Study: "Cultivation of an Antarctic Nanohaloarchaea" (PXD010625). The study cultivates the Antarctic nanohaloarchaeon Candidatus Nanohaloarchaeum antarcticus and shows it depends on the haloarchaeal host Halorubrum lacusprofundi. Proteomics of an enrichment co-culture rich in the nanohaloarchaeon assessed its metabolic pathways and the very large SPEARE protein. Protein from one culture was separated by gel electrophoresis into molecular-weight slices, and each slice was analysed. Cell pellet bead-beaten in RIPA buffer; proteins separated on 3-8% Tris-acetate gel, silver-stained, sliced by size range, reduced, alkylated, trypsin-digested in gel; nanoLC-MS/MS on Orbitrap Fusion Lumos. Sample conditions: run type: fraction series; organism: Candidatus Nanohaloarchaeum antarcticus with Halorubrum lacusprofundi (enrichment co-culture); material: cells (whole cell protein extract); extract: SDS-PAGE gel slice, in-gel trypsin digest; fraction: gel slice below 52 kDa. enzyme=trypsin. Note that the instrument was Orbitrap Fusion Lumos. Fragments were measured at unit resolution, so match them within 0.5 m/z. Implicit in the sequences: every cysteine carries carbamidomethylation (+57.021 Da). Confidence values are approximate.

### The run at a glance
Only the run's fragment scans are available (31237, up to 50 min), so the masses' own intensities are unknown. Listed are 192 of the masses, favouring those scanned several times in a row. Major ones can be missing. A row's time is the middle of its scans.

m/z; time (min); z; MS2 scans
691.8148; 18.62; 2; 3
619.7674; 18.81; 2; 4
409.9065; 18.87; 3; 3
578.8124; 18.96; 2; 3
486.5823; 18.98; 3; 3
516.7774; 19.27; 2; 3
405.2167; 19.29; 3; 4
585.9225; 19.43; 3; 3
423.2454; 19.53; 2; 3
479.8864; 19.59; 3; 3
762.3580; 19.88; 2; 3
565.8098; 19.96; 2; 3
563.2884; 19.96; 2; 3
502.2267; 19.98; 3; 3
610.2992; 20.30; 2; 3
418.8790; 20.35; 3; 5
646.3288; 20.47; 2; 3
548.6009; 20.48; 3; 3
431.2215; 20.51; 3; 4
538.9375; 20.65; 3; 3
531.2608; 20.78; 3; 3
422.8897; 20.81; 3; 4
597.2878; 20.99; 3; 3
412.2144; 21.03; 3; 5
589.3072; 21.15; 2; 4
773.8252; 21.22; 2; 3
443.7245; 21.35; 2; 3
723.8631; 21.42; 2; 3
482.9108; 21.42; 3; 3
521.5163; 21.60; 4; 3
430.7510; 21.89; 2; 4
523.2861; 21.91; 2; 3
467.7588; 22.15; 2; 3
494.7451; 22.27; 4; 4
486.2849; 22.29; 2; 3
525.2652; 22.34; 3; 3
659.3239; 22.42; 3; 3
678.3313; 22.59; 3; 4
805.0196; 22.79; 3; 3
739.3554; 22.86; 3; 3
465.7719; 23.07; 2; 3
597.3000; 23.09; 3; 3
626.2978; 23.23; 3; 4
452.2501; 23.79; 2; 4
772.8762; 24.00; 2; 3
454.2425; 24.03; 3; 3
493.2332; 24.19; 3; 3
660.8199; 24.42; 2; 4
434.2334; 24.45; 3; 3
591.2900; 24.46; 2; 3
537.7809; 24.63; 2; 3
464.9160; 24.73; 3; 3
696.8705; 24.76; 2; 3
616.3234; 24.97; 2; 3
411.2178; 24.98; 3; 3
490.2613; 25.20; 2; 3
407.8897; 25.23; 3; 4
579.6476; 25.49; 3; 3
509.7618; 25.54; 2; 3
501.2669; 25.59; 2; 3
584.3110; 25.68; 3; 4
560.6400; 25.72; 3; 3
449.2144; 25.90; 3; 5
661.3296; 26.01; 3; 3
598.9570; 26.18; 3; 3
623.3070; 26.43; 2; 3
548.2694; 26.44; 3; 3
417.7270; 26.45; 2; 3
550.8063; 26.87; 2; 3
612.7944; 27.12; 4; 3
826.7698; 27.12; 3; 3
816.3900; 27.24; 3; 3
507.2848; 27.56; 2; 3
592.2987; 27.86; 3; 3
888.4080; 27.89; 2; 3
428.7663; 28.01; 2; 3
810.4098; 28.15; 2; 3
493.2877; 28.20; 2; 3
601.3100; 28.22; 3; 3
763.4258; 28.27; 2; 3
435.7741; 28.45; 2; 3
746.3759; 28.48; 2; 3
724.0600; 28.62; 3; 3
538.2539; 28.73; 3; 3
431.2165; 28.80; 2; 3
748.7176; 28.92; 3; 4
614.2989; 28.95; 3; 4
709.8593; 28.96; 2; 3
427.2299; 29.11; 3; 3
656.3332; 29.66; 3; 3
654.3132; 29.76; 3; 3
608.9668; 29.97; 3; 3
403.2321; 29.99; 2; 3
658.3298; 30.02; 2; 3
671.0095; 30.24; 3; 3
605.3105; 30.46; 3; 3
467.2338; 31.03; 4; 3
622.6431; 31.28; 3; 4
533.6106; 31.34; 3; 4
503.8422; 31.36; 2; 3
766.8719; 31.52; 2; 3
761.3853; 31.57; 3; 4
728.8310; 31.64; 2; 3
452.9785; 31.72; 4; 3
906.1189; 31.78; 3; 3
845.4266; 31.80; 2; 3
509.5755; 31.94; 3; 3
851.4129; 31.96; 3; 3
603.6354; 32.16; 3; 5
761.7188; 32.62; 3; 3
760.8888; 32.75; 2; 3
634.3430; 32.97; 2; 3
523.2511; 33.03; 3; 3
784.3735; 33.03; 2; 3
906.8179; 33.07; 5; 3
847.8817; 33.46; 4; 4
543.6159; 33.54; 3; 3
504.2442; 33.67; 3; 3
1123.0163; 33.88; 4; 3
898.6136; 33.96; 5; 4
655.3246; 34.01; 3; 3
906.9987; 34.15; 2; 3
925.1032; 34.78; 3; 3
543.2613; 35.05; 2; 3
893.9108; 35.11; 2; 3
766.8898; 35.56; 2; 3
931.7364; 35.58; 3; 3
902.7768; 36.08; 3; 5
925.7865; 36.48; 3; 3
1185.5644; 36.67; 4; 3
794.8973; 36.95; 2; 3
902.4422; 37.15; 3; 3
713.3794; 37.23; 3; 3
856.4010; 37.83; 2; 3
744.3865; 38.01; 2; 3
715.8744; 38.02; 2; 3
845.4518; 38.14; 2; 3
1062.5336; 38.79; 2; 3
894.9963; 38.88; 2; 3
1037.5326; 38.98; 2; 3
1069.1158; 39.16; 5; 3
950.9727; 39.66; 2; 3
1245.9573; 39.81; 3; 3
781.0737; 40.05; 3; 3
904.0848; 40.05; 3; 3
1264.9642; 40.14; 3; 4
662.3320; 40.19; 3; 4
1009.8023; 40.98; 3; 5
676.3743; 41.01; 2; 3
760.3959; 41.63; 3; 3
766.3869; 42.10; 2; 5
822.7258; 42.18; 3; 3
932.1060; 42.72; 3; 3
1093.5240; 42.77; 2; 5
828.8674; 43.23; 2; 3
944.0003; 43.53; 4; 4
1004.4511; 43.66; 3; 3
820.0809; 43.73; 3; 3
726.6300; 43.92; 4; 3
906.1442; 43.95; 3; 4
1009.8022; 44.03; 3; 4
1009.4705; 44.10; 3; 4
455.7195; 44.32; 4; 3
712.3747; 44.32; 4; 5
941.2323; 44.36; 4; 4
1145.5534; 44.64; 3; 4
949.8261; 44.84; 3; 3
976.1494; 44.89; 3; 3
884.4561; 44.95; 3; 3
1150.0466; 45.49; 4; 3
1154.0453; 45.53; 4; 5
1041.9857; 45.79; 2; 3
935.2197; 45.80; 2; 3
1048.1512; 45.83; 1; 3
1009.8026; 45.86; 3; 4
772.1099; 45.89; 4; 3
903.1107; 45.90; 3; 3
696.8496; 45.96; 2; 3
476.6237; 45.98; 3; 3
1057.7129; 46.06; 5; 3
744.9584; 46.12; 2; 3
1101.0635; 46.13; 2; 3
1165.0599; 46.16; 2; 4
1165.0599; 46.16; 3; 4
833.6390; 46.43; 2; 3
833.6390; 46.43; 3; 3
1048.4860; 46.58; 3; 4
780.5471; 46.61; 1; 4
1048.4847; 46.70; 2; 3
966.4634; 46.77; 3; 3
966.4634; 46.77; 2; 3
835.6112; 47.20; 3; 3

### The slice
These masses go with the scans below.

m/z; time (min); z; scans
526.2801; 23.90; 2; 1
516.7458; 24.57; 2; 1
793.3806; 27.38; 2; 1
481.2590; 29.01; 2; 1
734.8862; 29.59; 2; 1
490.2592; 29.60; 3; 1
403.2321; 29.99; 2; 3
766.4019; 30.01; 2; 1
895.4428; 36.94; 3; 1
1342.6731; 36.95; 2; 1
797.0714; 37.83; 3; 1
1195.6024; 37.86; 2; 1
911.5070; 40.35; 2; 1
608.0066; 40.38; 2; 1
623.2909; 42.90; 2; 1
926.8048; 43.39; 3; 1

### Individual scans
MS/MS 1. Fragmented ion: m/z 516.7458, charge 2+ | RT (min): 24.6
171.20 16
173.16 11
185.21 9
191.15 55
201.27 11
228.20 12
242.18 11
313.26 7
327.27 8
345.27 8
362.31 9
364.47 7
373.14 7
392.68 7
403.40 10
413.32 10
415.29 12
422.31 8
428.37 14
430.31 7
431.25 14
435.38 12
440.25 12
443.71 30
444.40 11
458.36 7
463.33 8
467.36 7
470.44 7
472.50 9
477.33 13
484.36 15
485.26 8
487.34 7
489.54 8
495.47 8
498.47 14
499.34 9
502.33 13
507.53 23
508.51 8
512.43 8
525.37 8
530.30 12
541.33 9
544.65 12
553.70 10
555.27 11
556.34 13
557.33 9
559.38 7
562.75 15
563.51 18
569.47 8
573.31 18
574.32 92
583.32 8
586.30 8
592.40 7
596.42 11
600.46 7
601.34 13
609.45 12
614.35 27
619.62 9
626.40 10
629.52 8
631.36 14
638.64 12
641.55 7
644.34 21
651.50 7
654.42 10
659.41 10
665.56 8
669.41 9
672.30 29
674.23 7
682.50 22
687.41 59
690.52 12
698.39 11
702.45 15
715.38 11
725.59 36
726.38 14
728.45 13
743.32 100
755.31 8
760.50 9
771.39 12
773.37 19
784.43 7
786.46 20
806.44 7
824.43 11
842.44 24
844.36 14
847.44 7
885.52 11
Peptide: VAAADGEEVTA (90%)
Identified fragments: 171.20 [b2] | 173.16 [y2-H2O] | 191.15 [y2] | 242.18 [b3] | 313.26 [b4] | 467.36 [b6-H2O] | 485.26 [b6] | 530.30 [y5-H2O] | 614.35 [b7] | 743.32 [b8] | 773.37 [y8-H2O] | 824.43 [b9-H2O] | 842.44 [b9]

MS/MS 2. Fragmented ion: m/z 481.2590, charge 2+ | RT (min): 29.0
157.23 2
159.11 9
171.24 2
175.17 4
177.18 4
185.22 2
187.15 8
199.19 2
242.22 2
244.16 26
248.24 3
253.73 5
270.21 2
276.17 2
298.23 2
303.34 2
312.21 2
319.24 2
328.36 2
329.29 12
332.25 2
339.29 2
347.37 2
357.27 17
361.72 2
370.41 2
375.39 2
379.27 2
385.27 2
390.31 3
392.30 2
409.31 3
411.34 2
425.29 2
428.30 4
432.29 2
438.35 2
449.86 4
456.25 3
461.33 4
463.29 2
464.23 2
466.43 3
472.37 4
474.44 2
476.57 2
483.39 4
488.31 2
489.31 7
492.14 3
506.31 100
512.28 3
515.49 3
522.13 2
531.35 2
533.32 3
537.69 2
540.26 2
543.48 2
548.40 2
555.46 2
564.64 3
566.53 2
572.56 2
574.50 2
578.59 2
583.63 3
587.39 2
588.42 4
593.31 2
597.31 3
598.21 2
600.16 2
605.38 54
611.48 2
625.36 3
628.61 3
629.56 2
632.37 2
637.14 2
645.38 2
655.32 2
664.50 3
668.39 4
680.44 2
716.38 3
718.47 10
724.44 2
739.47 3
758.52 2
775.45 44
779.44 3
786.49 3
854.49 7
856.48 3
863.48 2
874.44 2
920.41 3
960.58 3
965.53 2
Peptide: DAGLVPYAR (99%)
Identified fragments: 159.11 [a2] | 175.17 [y1] | 187.15 [b2] | 244.16 [b3] | 329.29 [a4] | 357.27 [b4] | 409.31 [y3] | 428.30 [a5] | 438.35 [b5-H2O] | 456.25 [b5] | 488.31 [y4-H2O] | 489.31 [y4-NH3] | 506.31 [y4] | 605.38 [y5] | 716.38 [b7] | 718.47 [y6] | 775.45 [y7]

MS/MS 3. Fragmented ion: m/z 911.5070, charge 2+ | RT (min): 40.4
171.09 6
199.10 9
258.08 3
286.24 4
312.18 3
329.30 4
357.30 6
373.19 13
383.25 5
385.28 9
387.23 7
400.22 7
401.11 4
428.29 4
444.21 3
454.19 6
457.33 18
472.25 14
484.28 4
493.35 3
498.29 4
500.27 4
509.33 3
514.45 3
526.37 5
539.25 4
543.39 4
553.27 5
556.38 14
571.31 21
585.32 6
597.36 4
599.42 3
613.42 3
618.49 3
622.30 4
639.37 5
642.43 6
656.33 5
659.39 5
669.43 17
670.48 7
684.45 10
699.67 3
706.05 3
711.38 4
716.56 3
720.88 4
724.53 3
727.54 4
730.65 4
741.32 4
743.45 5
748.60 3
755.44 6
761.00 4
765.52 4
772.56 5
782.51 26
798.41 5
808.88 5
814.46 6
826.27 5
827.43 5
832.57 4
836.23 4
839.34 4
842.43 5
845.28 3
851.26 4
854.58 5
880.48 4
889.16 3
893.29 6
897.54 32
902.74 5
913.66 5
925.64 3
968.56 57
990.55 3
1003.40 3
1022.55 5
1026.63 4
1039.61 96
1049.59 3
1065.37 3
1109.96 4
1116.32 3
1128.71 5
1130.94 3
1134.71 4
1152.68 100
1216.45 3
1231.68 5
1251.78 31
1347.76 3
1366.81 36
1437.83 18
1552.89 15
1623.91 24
Peptide: VVADADVLAADLLVGGPAR (99%)
Identified fragments: 171.09 [a2] | 199.10 [b2] | 357.30 [a4] | 383.25 [y4-NH3] | 385.28 [b4] | 400.22 [y4] | 428.29 [a5] | 457.33 [y5] | 543.39 [a6] | 553.27 [b6-H2O] | 556.38 [y6] | 571.31 [b6] | 642.43 [a7] | 669.43 [y7] | 755.44 [a8] | 782.51 [y8] | 854.58 [b9] | 880.48 [y9-NH3] | 897.54 [y9] | 925.64 [b10] | 968.56 [y10] | 1039.61 [y11] | 1134.71 [y12-H2O] | 1152.68 [y12] | 1251.78 [y13] | 1347.76 [b14-H2O] | 1366.81 [y14] | 1437.83 [y15] | 1552.89 [y16] | 1623.91 [y17]

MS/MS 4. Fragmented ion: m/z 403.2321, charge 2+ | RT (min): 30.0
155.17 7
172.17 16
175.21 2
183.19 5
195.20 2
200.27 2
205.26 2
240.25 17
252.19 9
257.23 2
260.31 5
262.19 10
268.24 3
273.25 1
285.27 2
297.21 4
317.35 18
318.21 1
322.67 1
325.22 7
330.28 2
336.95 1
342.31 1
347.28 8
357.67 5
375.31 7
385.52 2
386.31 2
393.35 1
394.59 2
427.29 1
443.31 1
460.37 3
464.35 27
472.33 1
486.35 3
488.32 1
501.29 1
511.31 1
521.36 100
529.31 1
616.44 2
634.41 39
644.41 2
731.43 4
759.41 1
Peptide: GNIGFGLK (99%)
Identified fragments: 155.17 [b2-NH3] | 172.17 [b2] | 260.31 [y2] | 268.24 [b3-NH3] | 317.35 [y3] | 325.22 [b4-NH3] | 464.35 [y4] | 521.36 [y5] | 634.41 [y6] | 731.43 [y7-NH3]

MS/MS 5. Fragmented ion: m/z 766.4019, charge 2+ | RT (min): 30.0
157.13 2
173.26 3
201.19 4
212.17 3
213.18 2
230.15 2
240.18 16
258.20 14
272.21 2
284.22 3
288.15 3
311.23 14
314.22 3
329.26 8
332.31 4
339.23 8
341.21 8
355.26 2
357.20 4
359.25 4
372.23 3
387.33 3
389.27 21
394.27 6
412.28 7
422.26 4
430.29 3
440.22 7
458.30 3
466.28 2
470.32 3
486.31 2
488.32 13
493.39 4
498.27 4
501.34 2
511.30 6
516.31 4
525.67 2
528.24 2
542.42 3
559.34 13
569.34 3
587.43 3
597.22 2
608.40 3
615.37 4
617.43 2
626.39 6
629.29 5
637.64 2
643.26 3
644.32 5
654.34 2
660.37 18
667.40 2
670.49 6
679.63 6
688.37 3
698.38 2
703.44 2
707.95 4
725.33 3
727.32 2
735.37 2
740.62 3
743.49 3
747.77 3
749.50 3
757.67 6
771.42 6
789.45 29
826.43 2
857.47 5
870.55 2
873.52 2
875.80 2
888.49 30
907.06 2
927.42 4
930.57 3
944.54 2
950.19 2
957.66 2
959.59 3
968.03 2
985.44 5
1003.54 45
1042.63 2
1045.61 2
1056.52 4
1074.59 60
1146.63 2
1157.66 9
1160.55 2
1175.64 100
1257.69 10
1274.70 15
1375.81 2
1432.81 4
Peptide: VGTVTADVETAVGNAK (99%)
Identified fragments: 157.13 [b2] | 201.19 [y2-NH3] | 230.15 [a3] | 240.18 [b3-H2O] | 258.20 [b3] | 314.22 [y3-H2O] | 329.26 [a4] | 332.31 [y3] | 339.23 [b4-H2O] | 357.20 [b4] | 372.23 [y4-NH3] | 389.27 [y4] | 430.29 [a5] | 440.22 [b5-H2O] | 458.30 [b5] | 470.32 [y5-H2O] | 488.32 [y5] | 501.34 [a6] | 511.30 [b6-H2O] | 542.42 [y6-NH3] | 559.34 [y6] | 626.39 [b7-H2O] | 644.32 [b7] | 660.37 [y7] | 688.37 [y14 2+] | 725.33 [b8-H2O] | 743.49 [b8] | 771.42 [y8-H2O] | 789.45 [y8] | 870.55 [y9-H2O] | 888.49 [y9] | 985.44 [y10-H2O] | 1003.54 [y10] | 1056.52 [y11-H2O] | 1074.59 [y11] | 1157.66 [y12-H2O] | 1175.64 [y12] | 1257.69 [y13-NH3] | 1274.70 [y13] | 1375.81 [y14] | 1432.81 [y15]

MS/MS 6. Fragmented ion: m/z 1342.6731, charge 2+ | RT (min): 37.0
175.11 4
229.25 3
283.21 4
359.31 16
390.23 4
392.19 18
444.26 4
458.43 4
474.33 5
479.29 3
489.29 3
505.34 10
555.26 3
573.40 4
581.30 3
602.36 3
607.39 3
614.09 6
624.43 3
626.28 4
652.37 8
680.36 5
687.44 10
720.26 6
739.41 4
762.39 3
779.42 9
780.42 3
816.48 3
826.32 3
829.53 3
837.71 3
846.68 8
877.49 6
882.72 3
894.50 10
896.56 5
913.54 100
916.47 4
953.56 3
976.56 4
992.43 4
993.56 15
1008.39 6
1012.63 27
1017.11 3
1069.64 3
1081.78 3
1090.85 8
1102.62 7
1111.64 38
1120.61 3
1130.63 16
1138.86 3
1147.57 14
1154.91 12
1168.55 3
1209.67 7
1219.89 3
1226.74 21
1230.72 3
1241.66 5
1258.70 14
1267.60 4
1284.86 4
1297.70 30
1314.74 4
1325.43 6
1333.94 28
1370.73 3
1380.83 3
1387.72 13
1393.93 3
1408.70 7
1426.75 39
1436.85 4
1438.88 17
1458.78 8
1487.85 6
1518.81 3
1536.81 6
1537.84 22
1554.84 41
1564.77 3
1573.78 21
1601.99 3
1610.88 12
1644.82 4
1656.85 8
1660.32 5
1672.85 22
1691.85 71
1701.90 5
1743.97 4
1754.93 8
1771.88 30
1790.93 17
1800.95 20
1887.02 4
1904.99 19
Peptide: DLYLFQNVHQEADVVPENVDAIR (99%)
Identified fragments: 175.11 [y1] | 229.25 [b2] | 359.31 [y3] | 392.19 [b3] | 474.33 [y4] | 505.34 [b4] | 573.40 [y5] | 624.43 [a5] | 652.37 [b5] | 687.44 [y6] | 762.39 [b6-H2O] | 780.42 [b6] | 816.48 [y7] | 877.49 [b7-NH3] | 894.50 [b7] | 913.54 [y8] | 976.56 [b8-NH3] | 993.56 [b8] | 1012.63 [y9] | 1017.11 [y18 2+] | 1102.62 [a9] | 1111.64 [y10] | 1130.63 [b9] | 1147.57 [y20 2+] | 1209.67 [y11-NH3] | 1226.74 [y11] | 1230.72 [a10] | 1241.66 [b10-NH3] | 1258.70 [b10] | 1297.70 [y12] | 1333.94 [precursor-H2O 2+] | 1370.73 [b11-NH3] | 1387.72 [b11] | 1408.70 [y13-H2O] | 1426.75 [y13] | 1458.78 [b12] | 1536.81 [y14-H2O] | 1537.84 [y14-NH3] | 1554.84 [y14] | 1573.78 [b13] | 1644.82 [a14] | 1672.85 [b14] | 1691.85 [y15] | 1743.97 [a15] | 1754.93 [b15-NH3] | 1771.88 [b15] | 1790.93 [y16] | 1887.02 [y17-H2O] | 1904.99 [y17]

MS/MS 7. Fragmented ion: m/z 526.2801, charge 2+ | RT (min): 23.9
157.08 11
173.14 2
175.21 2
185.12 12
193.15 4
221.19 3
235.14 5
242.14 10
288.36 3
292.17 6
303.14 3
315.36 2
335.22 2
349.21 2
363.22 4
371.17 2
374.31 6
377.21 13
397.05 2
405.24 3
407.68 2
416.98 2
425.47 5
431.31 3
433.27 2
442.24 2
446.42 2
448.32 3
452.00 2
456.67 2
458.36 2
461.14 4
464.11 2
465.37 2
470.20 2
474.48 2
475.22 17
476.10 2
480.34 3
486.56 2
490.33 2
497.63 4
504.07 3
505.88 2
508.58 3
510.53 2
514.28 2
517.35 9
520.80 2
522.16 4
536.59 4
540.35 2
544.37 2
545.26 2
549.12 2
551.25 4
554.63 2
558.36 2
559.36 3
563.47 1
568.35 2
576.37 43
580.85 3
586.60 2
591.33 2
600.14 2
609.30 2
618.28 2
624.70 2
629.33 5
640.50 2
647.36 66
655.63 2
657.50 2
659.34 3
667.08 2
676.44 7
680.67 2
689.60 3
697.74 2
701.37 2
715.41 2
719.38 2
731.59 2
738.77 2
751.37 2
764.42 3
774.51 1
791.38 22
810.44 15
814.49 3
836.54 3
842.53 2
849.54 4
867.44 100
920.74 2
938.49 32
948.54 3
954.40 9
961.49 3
Peptide: LAGYATTAAGR (99%)
Identified fragments: 157.08 [y1-H2O or a2] | 185.12 [b2] | 242.14 [b3] | 303.14 [y3] | 374.31 [y4] | 377.21 [a4] | 405.24 [b4] | 475.22 [y5] | 476.10 [y5 13C] | 517.35 [precursor-H2O 2+] | 558.36 [y6-H2O] | 576.37 [y6] | 629.33 [y7-H2O] | 647.36 [y7] | 810.44 [y8] | 867.44 [y9] | 938.49 [y10]

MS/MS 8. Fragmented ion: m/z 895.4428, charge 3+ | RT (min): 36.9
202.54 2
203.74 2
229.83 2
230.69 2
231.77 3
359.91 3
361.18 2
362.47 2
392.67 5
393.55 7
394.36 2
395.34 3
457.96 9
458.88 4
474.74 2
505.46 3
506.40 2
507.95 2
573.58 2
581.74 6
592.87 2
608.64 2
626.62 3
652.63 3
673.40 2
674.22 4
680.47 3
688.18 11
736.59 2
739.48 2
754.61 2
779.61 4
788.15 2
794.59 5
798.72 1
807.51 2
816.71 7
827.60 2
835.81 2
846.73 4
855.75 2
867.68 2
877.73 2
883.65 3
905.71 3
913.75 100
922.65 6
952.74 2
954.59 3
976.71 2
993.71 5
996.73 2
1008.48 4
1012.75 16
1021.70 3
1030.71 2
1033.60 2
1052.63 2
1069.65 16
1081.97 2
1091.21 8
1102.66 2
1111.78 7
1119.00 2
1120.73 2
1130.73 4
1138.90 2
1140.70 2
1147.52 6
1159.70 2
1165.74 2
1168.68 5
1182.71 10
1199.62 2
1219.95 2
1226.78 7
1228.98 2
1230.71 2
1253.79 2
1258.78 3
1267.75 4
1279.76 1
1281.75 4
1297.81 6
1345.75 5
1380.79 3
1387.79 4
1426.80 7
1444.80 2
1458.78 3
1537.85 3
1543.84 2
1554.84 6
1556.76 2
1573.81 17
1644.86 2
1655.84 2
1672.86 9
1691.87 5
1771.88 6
The same neutral mass as scan 6, in a different charge state and at about the same time. Recurring here: scan 6's y9, y10, y11, y12, y13, y14, y15 and y20 2+.
Peptide: DLYLFQNVHQEADVVPENVDAIR (90%)
Identified fragments: 505.46 [b4] | 652.63 [b5] | 816.71 [y7] | 846.73 [y15 2+] | 913.75 [y8] | 993.71 [b8] | 1012.75 [y9] | 1111.78 [y10] | 1130.73 [b9] | 1147.52 [y20 2+] | 1226.78 [y11] | 1228.98 [y21 2+] | 1258.78 [b10] | 1297.81 [y12] | 1387.79 [b11] | 1426.80 [y13] | 1458.78 [b12] | 1554.84 [y14] | 1573.81 [b13] | 1672.86 [b14] | 1691.87 [y15] | 1771.88 [b15]

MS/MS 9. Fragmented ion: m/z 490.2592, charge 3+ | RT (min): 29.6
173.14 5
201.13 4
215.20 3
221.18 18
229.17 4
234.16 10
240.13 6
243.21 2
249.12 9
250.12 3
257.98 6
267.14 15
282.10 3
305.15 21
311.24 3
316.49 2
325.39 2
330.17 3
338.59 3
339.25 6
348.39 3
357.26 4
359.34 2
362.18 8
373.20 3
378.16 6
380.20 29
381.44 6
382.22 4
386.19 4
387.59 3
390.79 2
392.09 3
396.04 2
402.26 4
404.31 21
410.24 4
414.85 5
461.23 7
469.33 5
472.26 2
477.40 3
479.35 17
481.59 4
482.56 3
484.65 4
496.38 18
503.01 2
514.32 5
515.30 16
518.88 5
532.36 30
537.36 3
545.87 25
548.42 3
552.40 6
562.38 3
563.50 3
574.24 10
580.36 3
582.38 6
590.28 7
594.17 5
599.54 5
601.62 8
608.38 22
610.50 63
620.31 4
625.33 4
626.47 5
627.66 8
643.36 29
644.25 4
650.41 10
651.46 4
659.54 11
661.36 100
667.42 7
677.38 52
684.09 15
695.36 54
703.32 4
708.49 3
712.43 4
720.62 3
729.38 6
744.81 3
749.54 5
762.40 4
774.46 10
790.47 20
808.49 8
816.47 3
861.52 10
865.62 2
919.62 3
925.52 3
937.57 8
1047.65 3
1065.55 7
Peptide: EHIVESIEQVASK (99%)
Identified fragments: 234.16 [y2] | 249.12 [b2-H2O] | 267.14 [b2] | 305.15 [y3] | 362.18 [b3-H2O] | 380.20 [b3] | 404.31 [y4] | 479.35 [b4] | 514.32 [y5-H2O] | 515.30 [y5-NH3] | 532.36 [y5] | 590.28 [b5-H2O] | 608.38 [b5] | 643.36 [y6-H2O] | 644.25 [y6-H2O 13C] | 661.36 [y6] | 677.38 [b6-H2O] | 695.36 [b6] | 774.46 [y7] | 790.47 [b7-H2O] | 808.49 [b7] | 861.52 [y8] | 937.57 [b8] | 1065.55 [b9]

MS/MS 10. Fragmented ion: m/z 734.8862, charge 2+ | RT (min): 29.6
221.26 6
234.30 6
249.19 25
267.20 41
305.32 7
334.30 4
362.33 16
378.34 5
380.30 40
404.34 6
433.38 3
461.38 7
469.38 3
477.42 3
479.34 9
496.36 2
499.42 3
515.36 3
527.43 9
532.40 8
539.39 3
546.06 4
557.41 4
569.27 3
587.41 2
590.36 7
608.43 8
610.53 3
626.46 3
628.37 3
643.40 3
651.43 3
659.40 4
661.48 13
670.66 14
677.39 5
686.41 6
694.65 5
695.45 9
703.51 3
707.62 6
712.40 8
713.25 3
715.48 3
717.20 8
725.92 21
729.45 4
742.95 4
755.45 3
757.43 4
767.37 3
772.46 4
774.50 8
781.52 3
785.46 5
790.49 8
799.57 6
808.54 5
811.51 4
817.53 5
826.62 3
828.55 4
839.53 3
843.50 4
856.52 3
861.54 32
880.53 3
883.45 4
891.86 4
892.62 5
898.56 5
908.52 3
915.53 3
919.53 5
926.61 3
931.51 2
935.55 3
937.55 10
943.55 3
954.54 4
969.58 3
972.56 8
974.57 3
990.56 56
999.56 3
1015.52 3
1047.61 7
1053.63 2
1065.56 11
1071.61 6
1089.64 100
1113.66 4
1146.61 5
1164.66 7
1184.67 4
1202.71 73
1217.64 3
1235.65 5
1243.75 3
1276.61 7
Same neutral mass as scan 9, in a different charge state and at about the same time. Shared peaks include that scan's b9, y2, y3, y4, y5, y6, y7 and y8.
Peptide: EHIVESIEQVASK (99%)
Identified fragments: 234.30 [y2] | 249.19 [b2-H2O] | 267.20 [b2] | 305.32 [y3] | 362.33 [b3-H2O] | 380.30 [b3] | 404.34 [y4] | 461.38 [b4-H2O] | 479.34 [b4] | 515.36 [y5-NH3] | 532.40 [y5] | 590.36 [b5-H2O] | 608.43 [b5] | 643.40 [y6-H2O] | 661.48 [y6] | 670.66 [y12 2+] | 677.39 [b6-H2O] | 695.45 [b6] | 725.92 [precursor-H2O 2+] | 774.50 [y7] | 790.49 [b7-H2O] | 808.54 [b7] | 843.50 [y8-H2O] | 861.54 [y8] | 919.53 [b8-H2O] | 937.55 [b8] | 972.56 [y9-H2O] | 990.56 [y9] | 1047.61 [b9-H2O] | 1065.56 [b9] | 1071.61 [y10-H2O] | 1089.64 [y10] | 1146.61 [b10-H2O] | 1164.66 [b10] | 1202.71 [y11] | 1217.64 [b11-H2O] | 1235.65 [b11]

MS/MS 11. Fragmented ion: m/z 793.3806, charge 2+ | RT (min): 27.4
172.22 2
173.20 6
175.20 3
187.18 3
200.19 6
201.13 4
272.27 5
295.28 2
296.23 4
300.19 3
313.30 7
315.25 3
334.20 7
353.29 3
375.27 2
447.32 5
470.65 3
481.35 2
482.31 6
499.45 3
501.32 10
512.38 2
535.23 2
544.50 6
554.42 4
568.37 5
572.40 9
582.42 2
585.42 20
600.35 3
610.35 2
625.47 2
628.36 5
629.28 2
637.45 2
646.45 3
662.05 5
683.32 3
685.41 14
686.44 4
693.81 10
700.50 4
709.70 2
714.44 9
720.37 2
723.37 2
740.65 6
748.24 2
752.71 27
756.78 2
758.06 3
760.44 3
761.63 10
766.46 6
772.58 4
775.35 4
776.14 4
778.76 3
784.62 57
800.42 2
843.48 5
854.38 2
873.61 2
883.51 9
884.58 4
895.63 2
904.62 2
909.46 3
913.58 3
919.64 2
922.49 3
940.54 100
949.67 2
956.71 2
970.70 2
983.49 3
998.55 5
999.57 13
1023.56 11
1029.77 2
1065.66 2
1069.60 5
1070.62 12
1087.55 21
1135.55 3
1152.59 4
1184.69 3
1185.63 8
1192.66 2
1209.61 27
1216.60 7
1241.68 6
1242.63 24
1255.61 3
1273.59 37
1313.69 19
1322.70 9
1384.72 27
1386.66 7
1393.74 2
Peptide: QAIGEM[+15.9949]PEEPLAER (99%)
Identified fragments: 172.22 [a2] | 175.20 [y1] | 200.19 [b2] | 295.28 [b3-H2O] | 296.23 [b3-NH3] | 313.30 [b3] | 353.29 [b4-NH3] | 375.27 [y3] | 481.35 [b5-H2O] | 482.31 [b5-NH3] | 568.37 [y5-NH3] | 585.42 [y5] | 628.36 [b6-H2O] | 646.45 [b6] | 693.81 [y12 2+] | 714.44 [y6] | 784.62 [precursor-H2O 2+] | 843.48 [y7] | 854.38 [b8-H2O] | 922.49 [y8-H2O] | 940.54 [y8] | 983.49 [b9-H2O] | 1069.60 [y9-H2O] | 1070.62 [y9-NH3 or a10] | 1087.55 [y9] | 1216.60 [y10] | 1255.61 [y11-H2O] | 1273.59 [y11] | 1386.66 [y12] | 1393.74 [b13-H2O]

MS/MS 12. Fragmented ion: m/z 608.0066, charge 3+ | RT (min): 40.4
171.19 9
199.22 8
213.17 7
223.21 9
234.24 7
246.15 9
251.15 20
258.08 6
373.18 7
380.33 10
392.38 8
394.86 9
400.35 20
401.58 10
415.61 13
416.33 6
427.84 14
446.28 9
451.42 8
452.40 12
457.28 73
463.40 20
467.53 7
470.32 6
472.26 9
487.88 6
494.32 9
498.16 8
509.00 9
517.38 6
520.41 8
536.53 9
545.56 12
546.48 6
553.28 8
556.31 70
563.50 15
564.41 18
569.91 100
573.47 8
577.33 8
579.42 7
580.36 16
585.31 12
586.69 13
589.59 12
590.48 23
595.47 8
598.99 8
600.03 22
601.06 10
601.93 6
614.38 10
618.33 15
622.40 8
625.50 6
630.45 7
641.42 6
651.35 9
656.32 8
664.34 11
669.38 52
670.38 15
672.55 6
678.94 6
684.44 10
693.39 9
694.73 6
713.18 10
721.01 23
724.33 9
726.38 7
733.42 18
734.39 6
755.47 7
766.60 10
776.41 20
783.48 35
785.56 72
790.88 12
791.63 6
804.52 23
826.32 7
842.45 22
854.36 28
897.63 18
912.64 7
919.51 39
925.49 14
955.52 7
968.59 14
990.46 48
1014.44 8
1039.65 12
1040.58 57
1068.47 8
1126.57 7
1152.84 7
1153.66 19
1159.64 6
Same neutral mass as scan 3, at another charge and at about the same time. Recurring here: that scan's y4, y5, y6, y7, y9, y10, y11 and y12.
Peptide: VVADADVLAADLLVGGPAR (99%)
Identified fragments: 171.19 [a2] | 199.22 [b2] | 246.15 [y2] | 400.35 [y4] | 427.84 [b9 2+] | 457.28 [y5] | 463.40 [b10 2+] | 520.41 [y11 2+] | 553.28 [b6-H2O] | 556.31 [y6] | 669.38 [y7] | 755.47 [a8] | 783.48 [b8] | 897.63 [y9] | 925.49 [b10] | 968.59 [y10] | 1039.65 [y11] | 1040.58 [b11] | 1152.84 [y12] | 1153.66 [b12]

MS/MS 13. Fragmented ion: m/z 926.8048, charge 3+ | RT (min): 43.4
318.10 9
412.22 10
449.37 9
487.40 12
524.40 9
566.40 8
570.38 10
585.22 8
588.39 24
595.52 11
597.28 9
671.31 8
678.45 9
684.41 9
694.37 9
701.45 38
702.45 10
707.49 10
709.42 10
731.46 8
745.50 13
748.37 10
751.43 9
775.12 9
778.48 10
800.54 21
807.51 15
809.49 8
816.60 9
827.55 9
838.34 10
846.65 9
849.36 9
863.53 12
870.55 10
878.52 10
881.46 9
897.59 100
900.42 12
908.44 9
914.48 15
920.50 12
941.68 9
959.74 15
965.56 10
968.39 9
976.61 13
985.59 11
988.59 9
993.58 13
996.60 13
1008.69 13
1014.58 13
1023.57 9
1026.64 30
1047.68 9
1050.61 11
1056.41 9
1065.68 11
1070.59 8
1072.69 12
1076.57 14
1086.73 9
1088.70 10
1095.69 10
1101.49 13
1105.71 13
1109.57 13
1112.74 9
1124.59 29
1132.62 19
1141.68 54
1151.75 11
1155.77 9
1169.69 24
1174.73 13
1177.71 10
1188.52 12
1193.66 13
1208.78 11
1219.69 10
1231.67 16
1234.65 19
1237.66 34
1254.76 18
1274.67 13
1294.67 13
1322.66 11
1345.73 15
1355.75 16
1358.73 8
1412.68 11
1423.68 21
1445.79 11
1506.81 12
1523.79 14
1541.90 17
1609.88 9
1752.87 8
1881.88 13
Peptide: ADMIEGLEHQIGETLDEPVLTALQR (99%)
Identified fragments: 318.10 [b3] | 449.37 [y8 2+] | 487.40 [y4] | 570.38 [y5-H2O] | 588.39 [y5] | 678.45 [y12 2+] | 684.41 [y6-NH3] | 701.45 [y6] | 702.45 [y6 13C] | 800.54 [y7] | 897.59 [y8] | 941.68 [b17 2+] | 996.60 [b9] | 1026.64 [y9] | 1124.59 [b10] | 1141.68 [y10] | 1174.73 [y21 2+] | 1237.66 [b11] | 1254.76 [y11] | 1294.67 [b12] | 1355.75 [y12] | 1423.68 [b13] | 1541.90 [y14] | 1752.87 [b16] | 1881.88 [b17]

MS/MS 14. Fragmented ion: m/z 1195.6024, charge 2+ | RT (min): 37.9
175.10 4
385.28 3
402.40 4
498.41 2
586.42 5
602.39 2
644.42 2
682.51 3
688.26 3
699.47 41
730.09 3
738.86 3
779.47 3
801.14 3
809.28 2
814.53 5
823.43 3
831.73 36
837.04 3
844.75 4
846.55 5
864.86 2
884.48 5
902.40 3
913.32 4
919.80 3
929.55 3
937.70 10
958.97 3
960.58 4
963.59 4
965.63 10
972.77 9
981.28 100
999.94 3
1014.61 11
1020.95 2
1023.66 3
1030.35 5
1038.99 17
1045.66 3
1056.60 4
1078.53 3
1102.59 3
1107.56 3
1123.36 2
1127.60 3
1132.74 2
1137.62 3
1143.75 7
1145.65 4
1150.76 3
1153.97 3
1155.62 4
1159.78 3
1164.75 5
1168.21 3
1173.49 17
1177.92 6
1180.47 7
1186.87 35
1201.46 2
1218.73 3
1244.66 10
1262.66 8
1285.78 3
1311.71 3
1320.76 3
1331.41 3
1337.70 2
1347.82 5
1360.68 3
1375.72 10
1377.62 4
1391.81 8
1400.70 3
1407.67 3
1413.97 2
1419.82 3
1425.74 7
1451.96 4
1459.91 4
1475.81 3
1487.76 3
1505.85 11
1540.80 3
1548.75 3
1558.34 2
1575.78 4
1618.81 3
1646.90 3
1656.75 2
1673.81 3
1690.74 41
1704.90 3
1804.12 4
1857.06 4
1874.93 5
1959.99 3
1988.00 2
Peptide: ALEDSPDRNFTETVDLAINLR picked at isotope +1 (99%)
Identified fragments: 175.10 [y1] | 385.28 [y3-NH3] | 402.40 [y3] | 586.42 [y5] | 682.51 [y6-NH3] | 699.47 [y6] | 814.53 [y7] | 831.73 [y14 2+] | 884.48 [b8] | 937.70 [y16 2+] | 981.28 [y17 2+] | 1014.61 [y9] | 1038.99 [y18 2+] | 1127.60 [b10-H2O] | 1143.75 [y10] | 1145.65 [b10] | 1159.78 [y20 2+] | 1244.66 [y11] | 1375.72 [b12] | 1391.81 [y12] | 1487.76 [y13-H2O] | 1505.85 [y13] | 1575.78 [b14] | 1673.81 [b15-NH3] | 1690.74 [b15] | 1874.93 [b17] | 1959.99 [a18] | 1988.00 [b18]

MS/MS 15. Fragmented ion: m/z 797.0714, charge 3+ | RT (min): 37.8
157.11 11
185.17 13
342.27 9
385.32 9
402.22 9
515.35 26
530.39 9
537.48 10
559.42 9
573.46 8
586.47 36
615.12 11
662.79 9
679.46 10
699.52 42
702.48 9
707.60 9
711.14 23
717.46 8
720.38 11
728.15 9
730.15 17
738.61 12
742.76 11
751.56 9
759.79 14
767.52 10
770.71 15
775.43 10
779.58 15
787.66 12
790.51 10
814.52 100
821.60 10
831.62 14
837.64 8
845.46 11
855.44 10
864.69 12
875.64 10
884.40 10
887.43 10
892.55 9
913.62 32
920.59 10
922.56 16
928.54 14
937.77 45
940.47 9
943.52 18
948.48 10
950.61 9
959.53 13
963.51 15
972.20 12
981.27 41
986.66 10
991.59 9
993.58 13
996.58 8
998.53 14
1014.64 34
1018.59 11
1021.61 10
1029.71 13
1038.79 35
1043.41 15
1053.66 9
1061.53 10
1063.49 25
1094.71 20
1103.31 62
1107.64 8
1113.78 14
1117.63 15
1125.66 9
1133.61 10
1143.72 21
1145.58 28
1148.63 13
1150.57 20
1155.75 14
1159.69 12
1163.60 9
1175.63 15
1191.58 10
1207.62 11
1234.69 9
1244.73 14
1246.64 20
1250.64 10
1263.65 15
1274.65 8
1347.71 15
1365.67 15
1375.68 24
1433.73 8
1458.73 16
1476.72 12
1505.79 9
Peptide: ALEDSPDRNFTETVDLAINLR (99%)
Identified fragments: 157.11 [a2 or y1-H2O] | 185.17 [b2] | 385.32 [y3-NH3] | 402.22 [y3] | 515.35 [y4] | 573.46 [b10 2+] | 586.47 [y5] | 699.52 [y6] | 779.58 [b14-H2O 2+] | 814.52 [y7] | 831.62 [y14 2+] | 884.40 [b8] | 913.62 [y8] | 937.77 [y16 2+] | 981.27 [y17 2+] | 998.53 [b9] | 1014.64 [y9] | 1038.79 [y18 2+] | 1103.31 [y19 2+] | 1143.72 [y10] | 1145.58 [b10] | 1159.69 [y20 2+] | 1244.73 [y11] | 1246.64 [b11] | 1375.68 [b12] | 1458.73 [b13-H2O] | 1476.72 [b13] | 1505.79 [y13]

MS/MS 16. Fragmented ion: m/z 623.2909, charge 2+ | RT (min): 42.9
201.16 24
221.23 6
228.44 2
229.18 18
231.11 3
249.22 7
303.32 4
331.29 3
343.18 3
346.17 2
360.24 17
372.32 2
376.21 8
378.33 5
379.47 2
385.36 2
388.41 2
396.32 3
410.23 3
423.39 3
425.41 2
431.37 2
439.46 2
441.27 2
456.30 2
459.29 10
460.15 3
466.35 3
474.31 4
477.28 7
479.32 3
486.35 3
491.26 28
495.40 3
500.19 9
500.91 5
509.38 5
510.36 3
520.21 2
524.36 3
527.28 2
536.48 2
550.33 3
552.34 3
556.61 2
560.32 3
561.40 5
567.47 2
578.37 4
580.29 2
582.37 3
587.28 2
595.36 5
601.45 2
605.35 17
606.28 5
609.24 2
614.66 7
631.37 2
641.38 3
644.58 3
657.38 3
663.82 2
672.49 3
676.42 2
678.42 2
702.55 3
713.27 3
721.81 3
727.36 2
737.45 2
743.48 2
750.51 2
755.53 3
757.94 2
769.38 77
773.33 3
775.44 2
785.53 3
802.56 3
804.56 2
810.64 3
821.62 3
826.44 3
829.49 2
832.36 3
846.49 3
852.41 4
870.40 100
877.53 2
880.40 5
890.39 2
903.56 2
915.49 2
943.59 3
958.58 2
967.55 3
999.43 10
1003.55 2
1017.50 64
Peptide: DLFTFMMGGAR (99%)
Identified fragments: 201.16 [a2] | 229.18 [b2] | 343.18 [y4-NH3] | 360.24 [y4] | 376.21 [b3] | 459.29 [b4-H2O] | 460.15 [b4-H2O 13C] | 477.28 [b4] | 491.26 [y5] | 500.19 [y9-H2O 2+] | 605.35 [y6-NH3] | 737.45 [b6-H2O] | 769.38 [y7] | 852.41 [y8-H2O] | 870.40 [y8] | 999.43 [y9-H2O] | 1017.50 [y9]

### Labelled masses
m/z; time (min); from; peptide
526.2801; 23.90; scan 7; LAGYATTAAGR
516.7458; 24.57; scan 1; VAAADGEEVTA
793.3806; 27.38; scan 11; QAIGEM[+15.9949]PEEPLAER
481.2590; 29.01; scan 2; DAGLVPYAR
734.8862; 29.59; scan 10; EHIVESIEQVASK
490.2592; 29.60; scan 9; EHIVESIEQVASK
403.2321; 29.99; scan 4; GNIGFGLK
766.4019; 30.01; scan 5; VGTVTADVETAVGNAK
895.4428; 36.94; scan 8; DLYLFQNVHQEADVVPENVDAIR
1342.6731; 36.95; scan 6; DLYLFQNVHQEADVVPENVDAIR
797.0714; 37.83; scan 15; ALEDSPDRNFTETVDLAINLR
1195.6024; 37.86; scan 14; ALEDSPDRNFTETVDLAINLR picked at isotope +1
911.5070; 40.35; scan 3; VVADADVLAADLLVGGPAR
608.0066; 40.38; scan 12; VVADADVLAADLLVGGPAR
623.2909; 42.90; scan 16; DLFTFMMGGAR
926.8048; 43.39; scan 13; ADMIEGLEHQIGETLDEPVLTALQR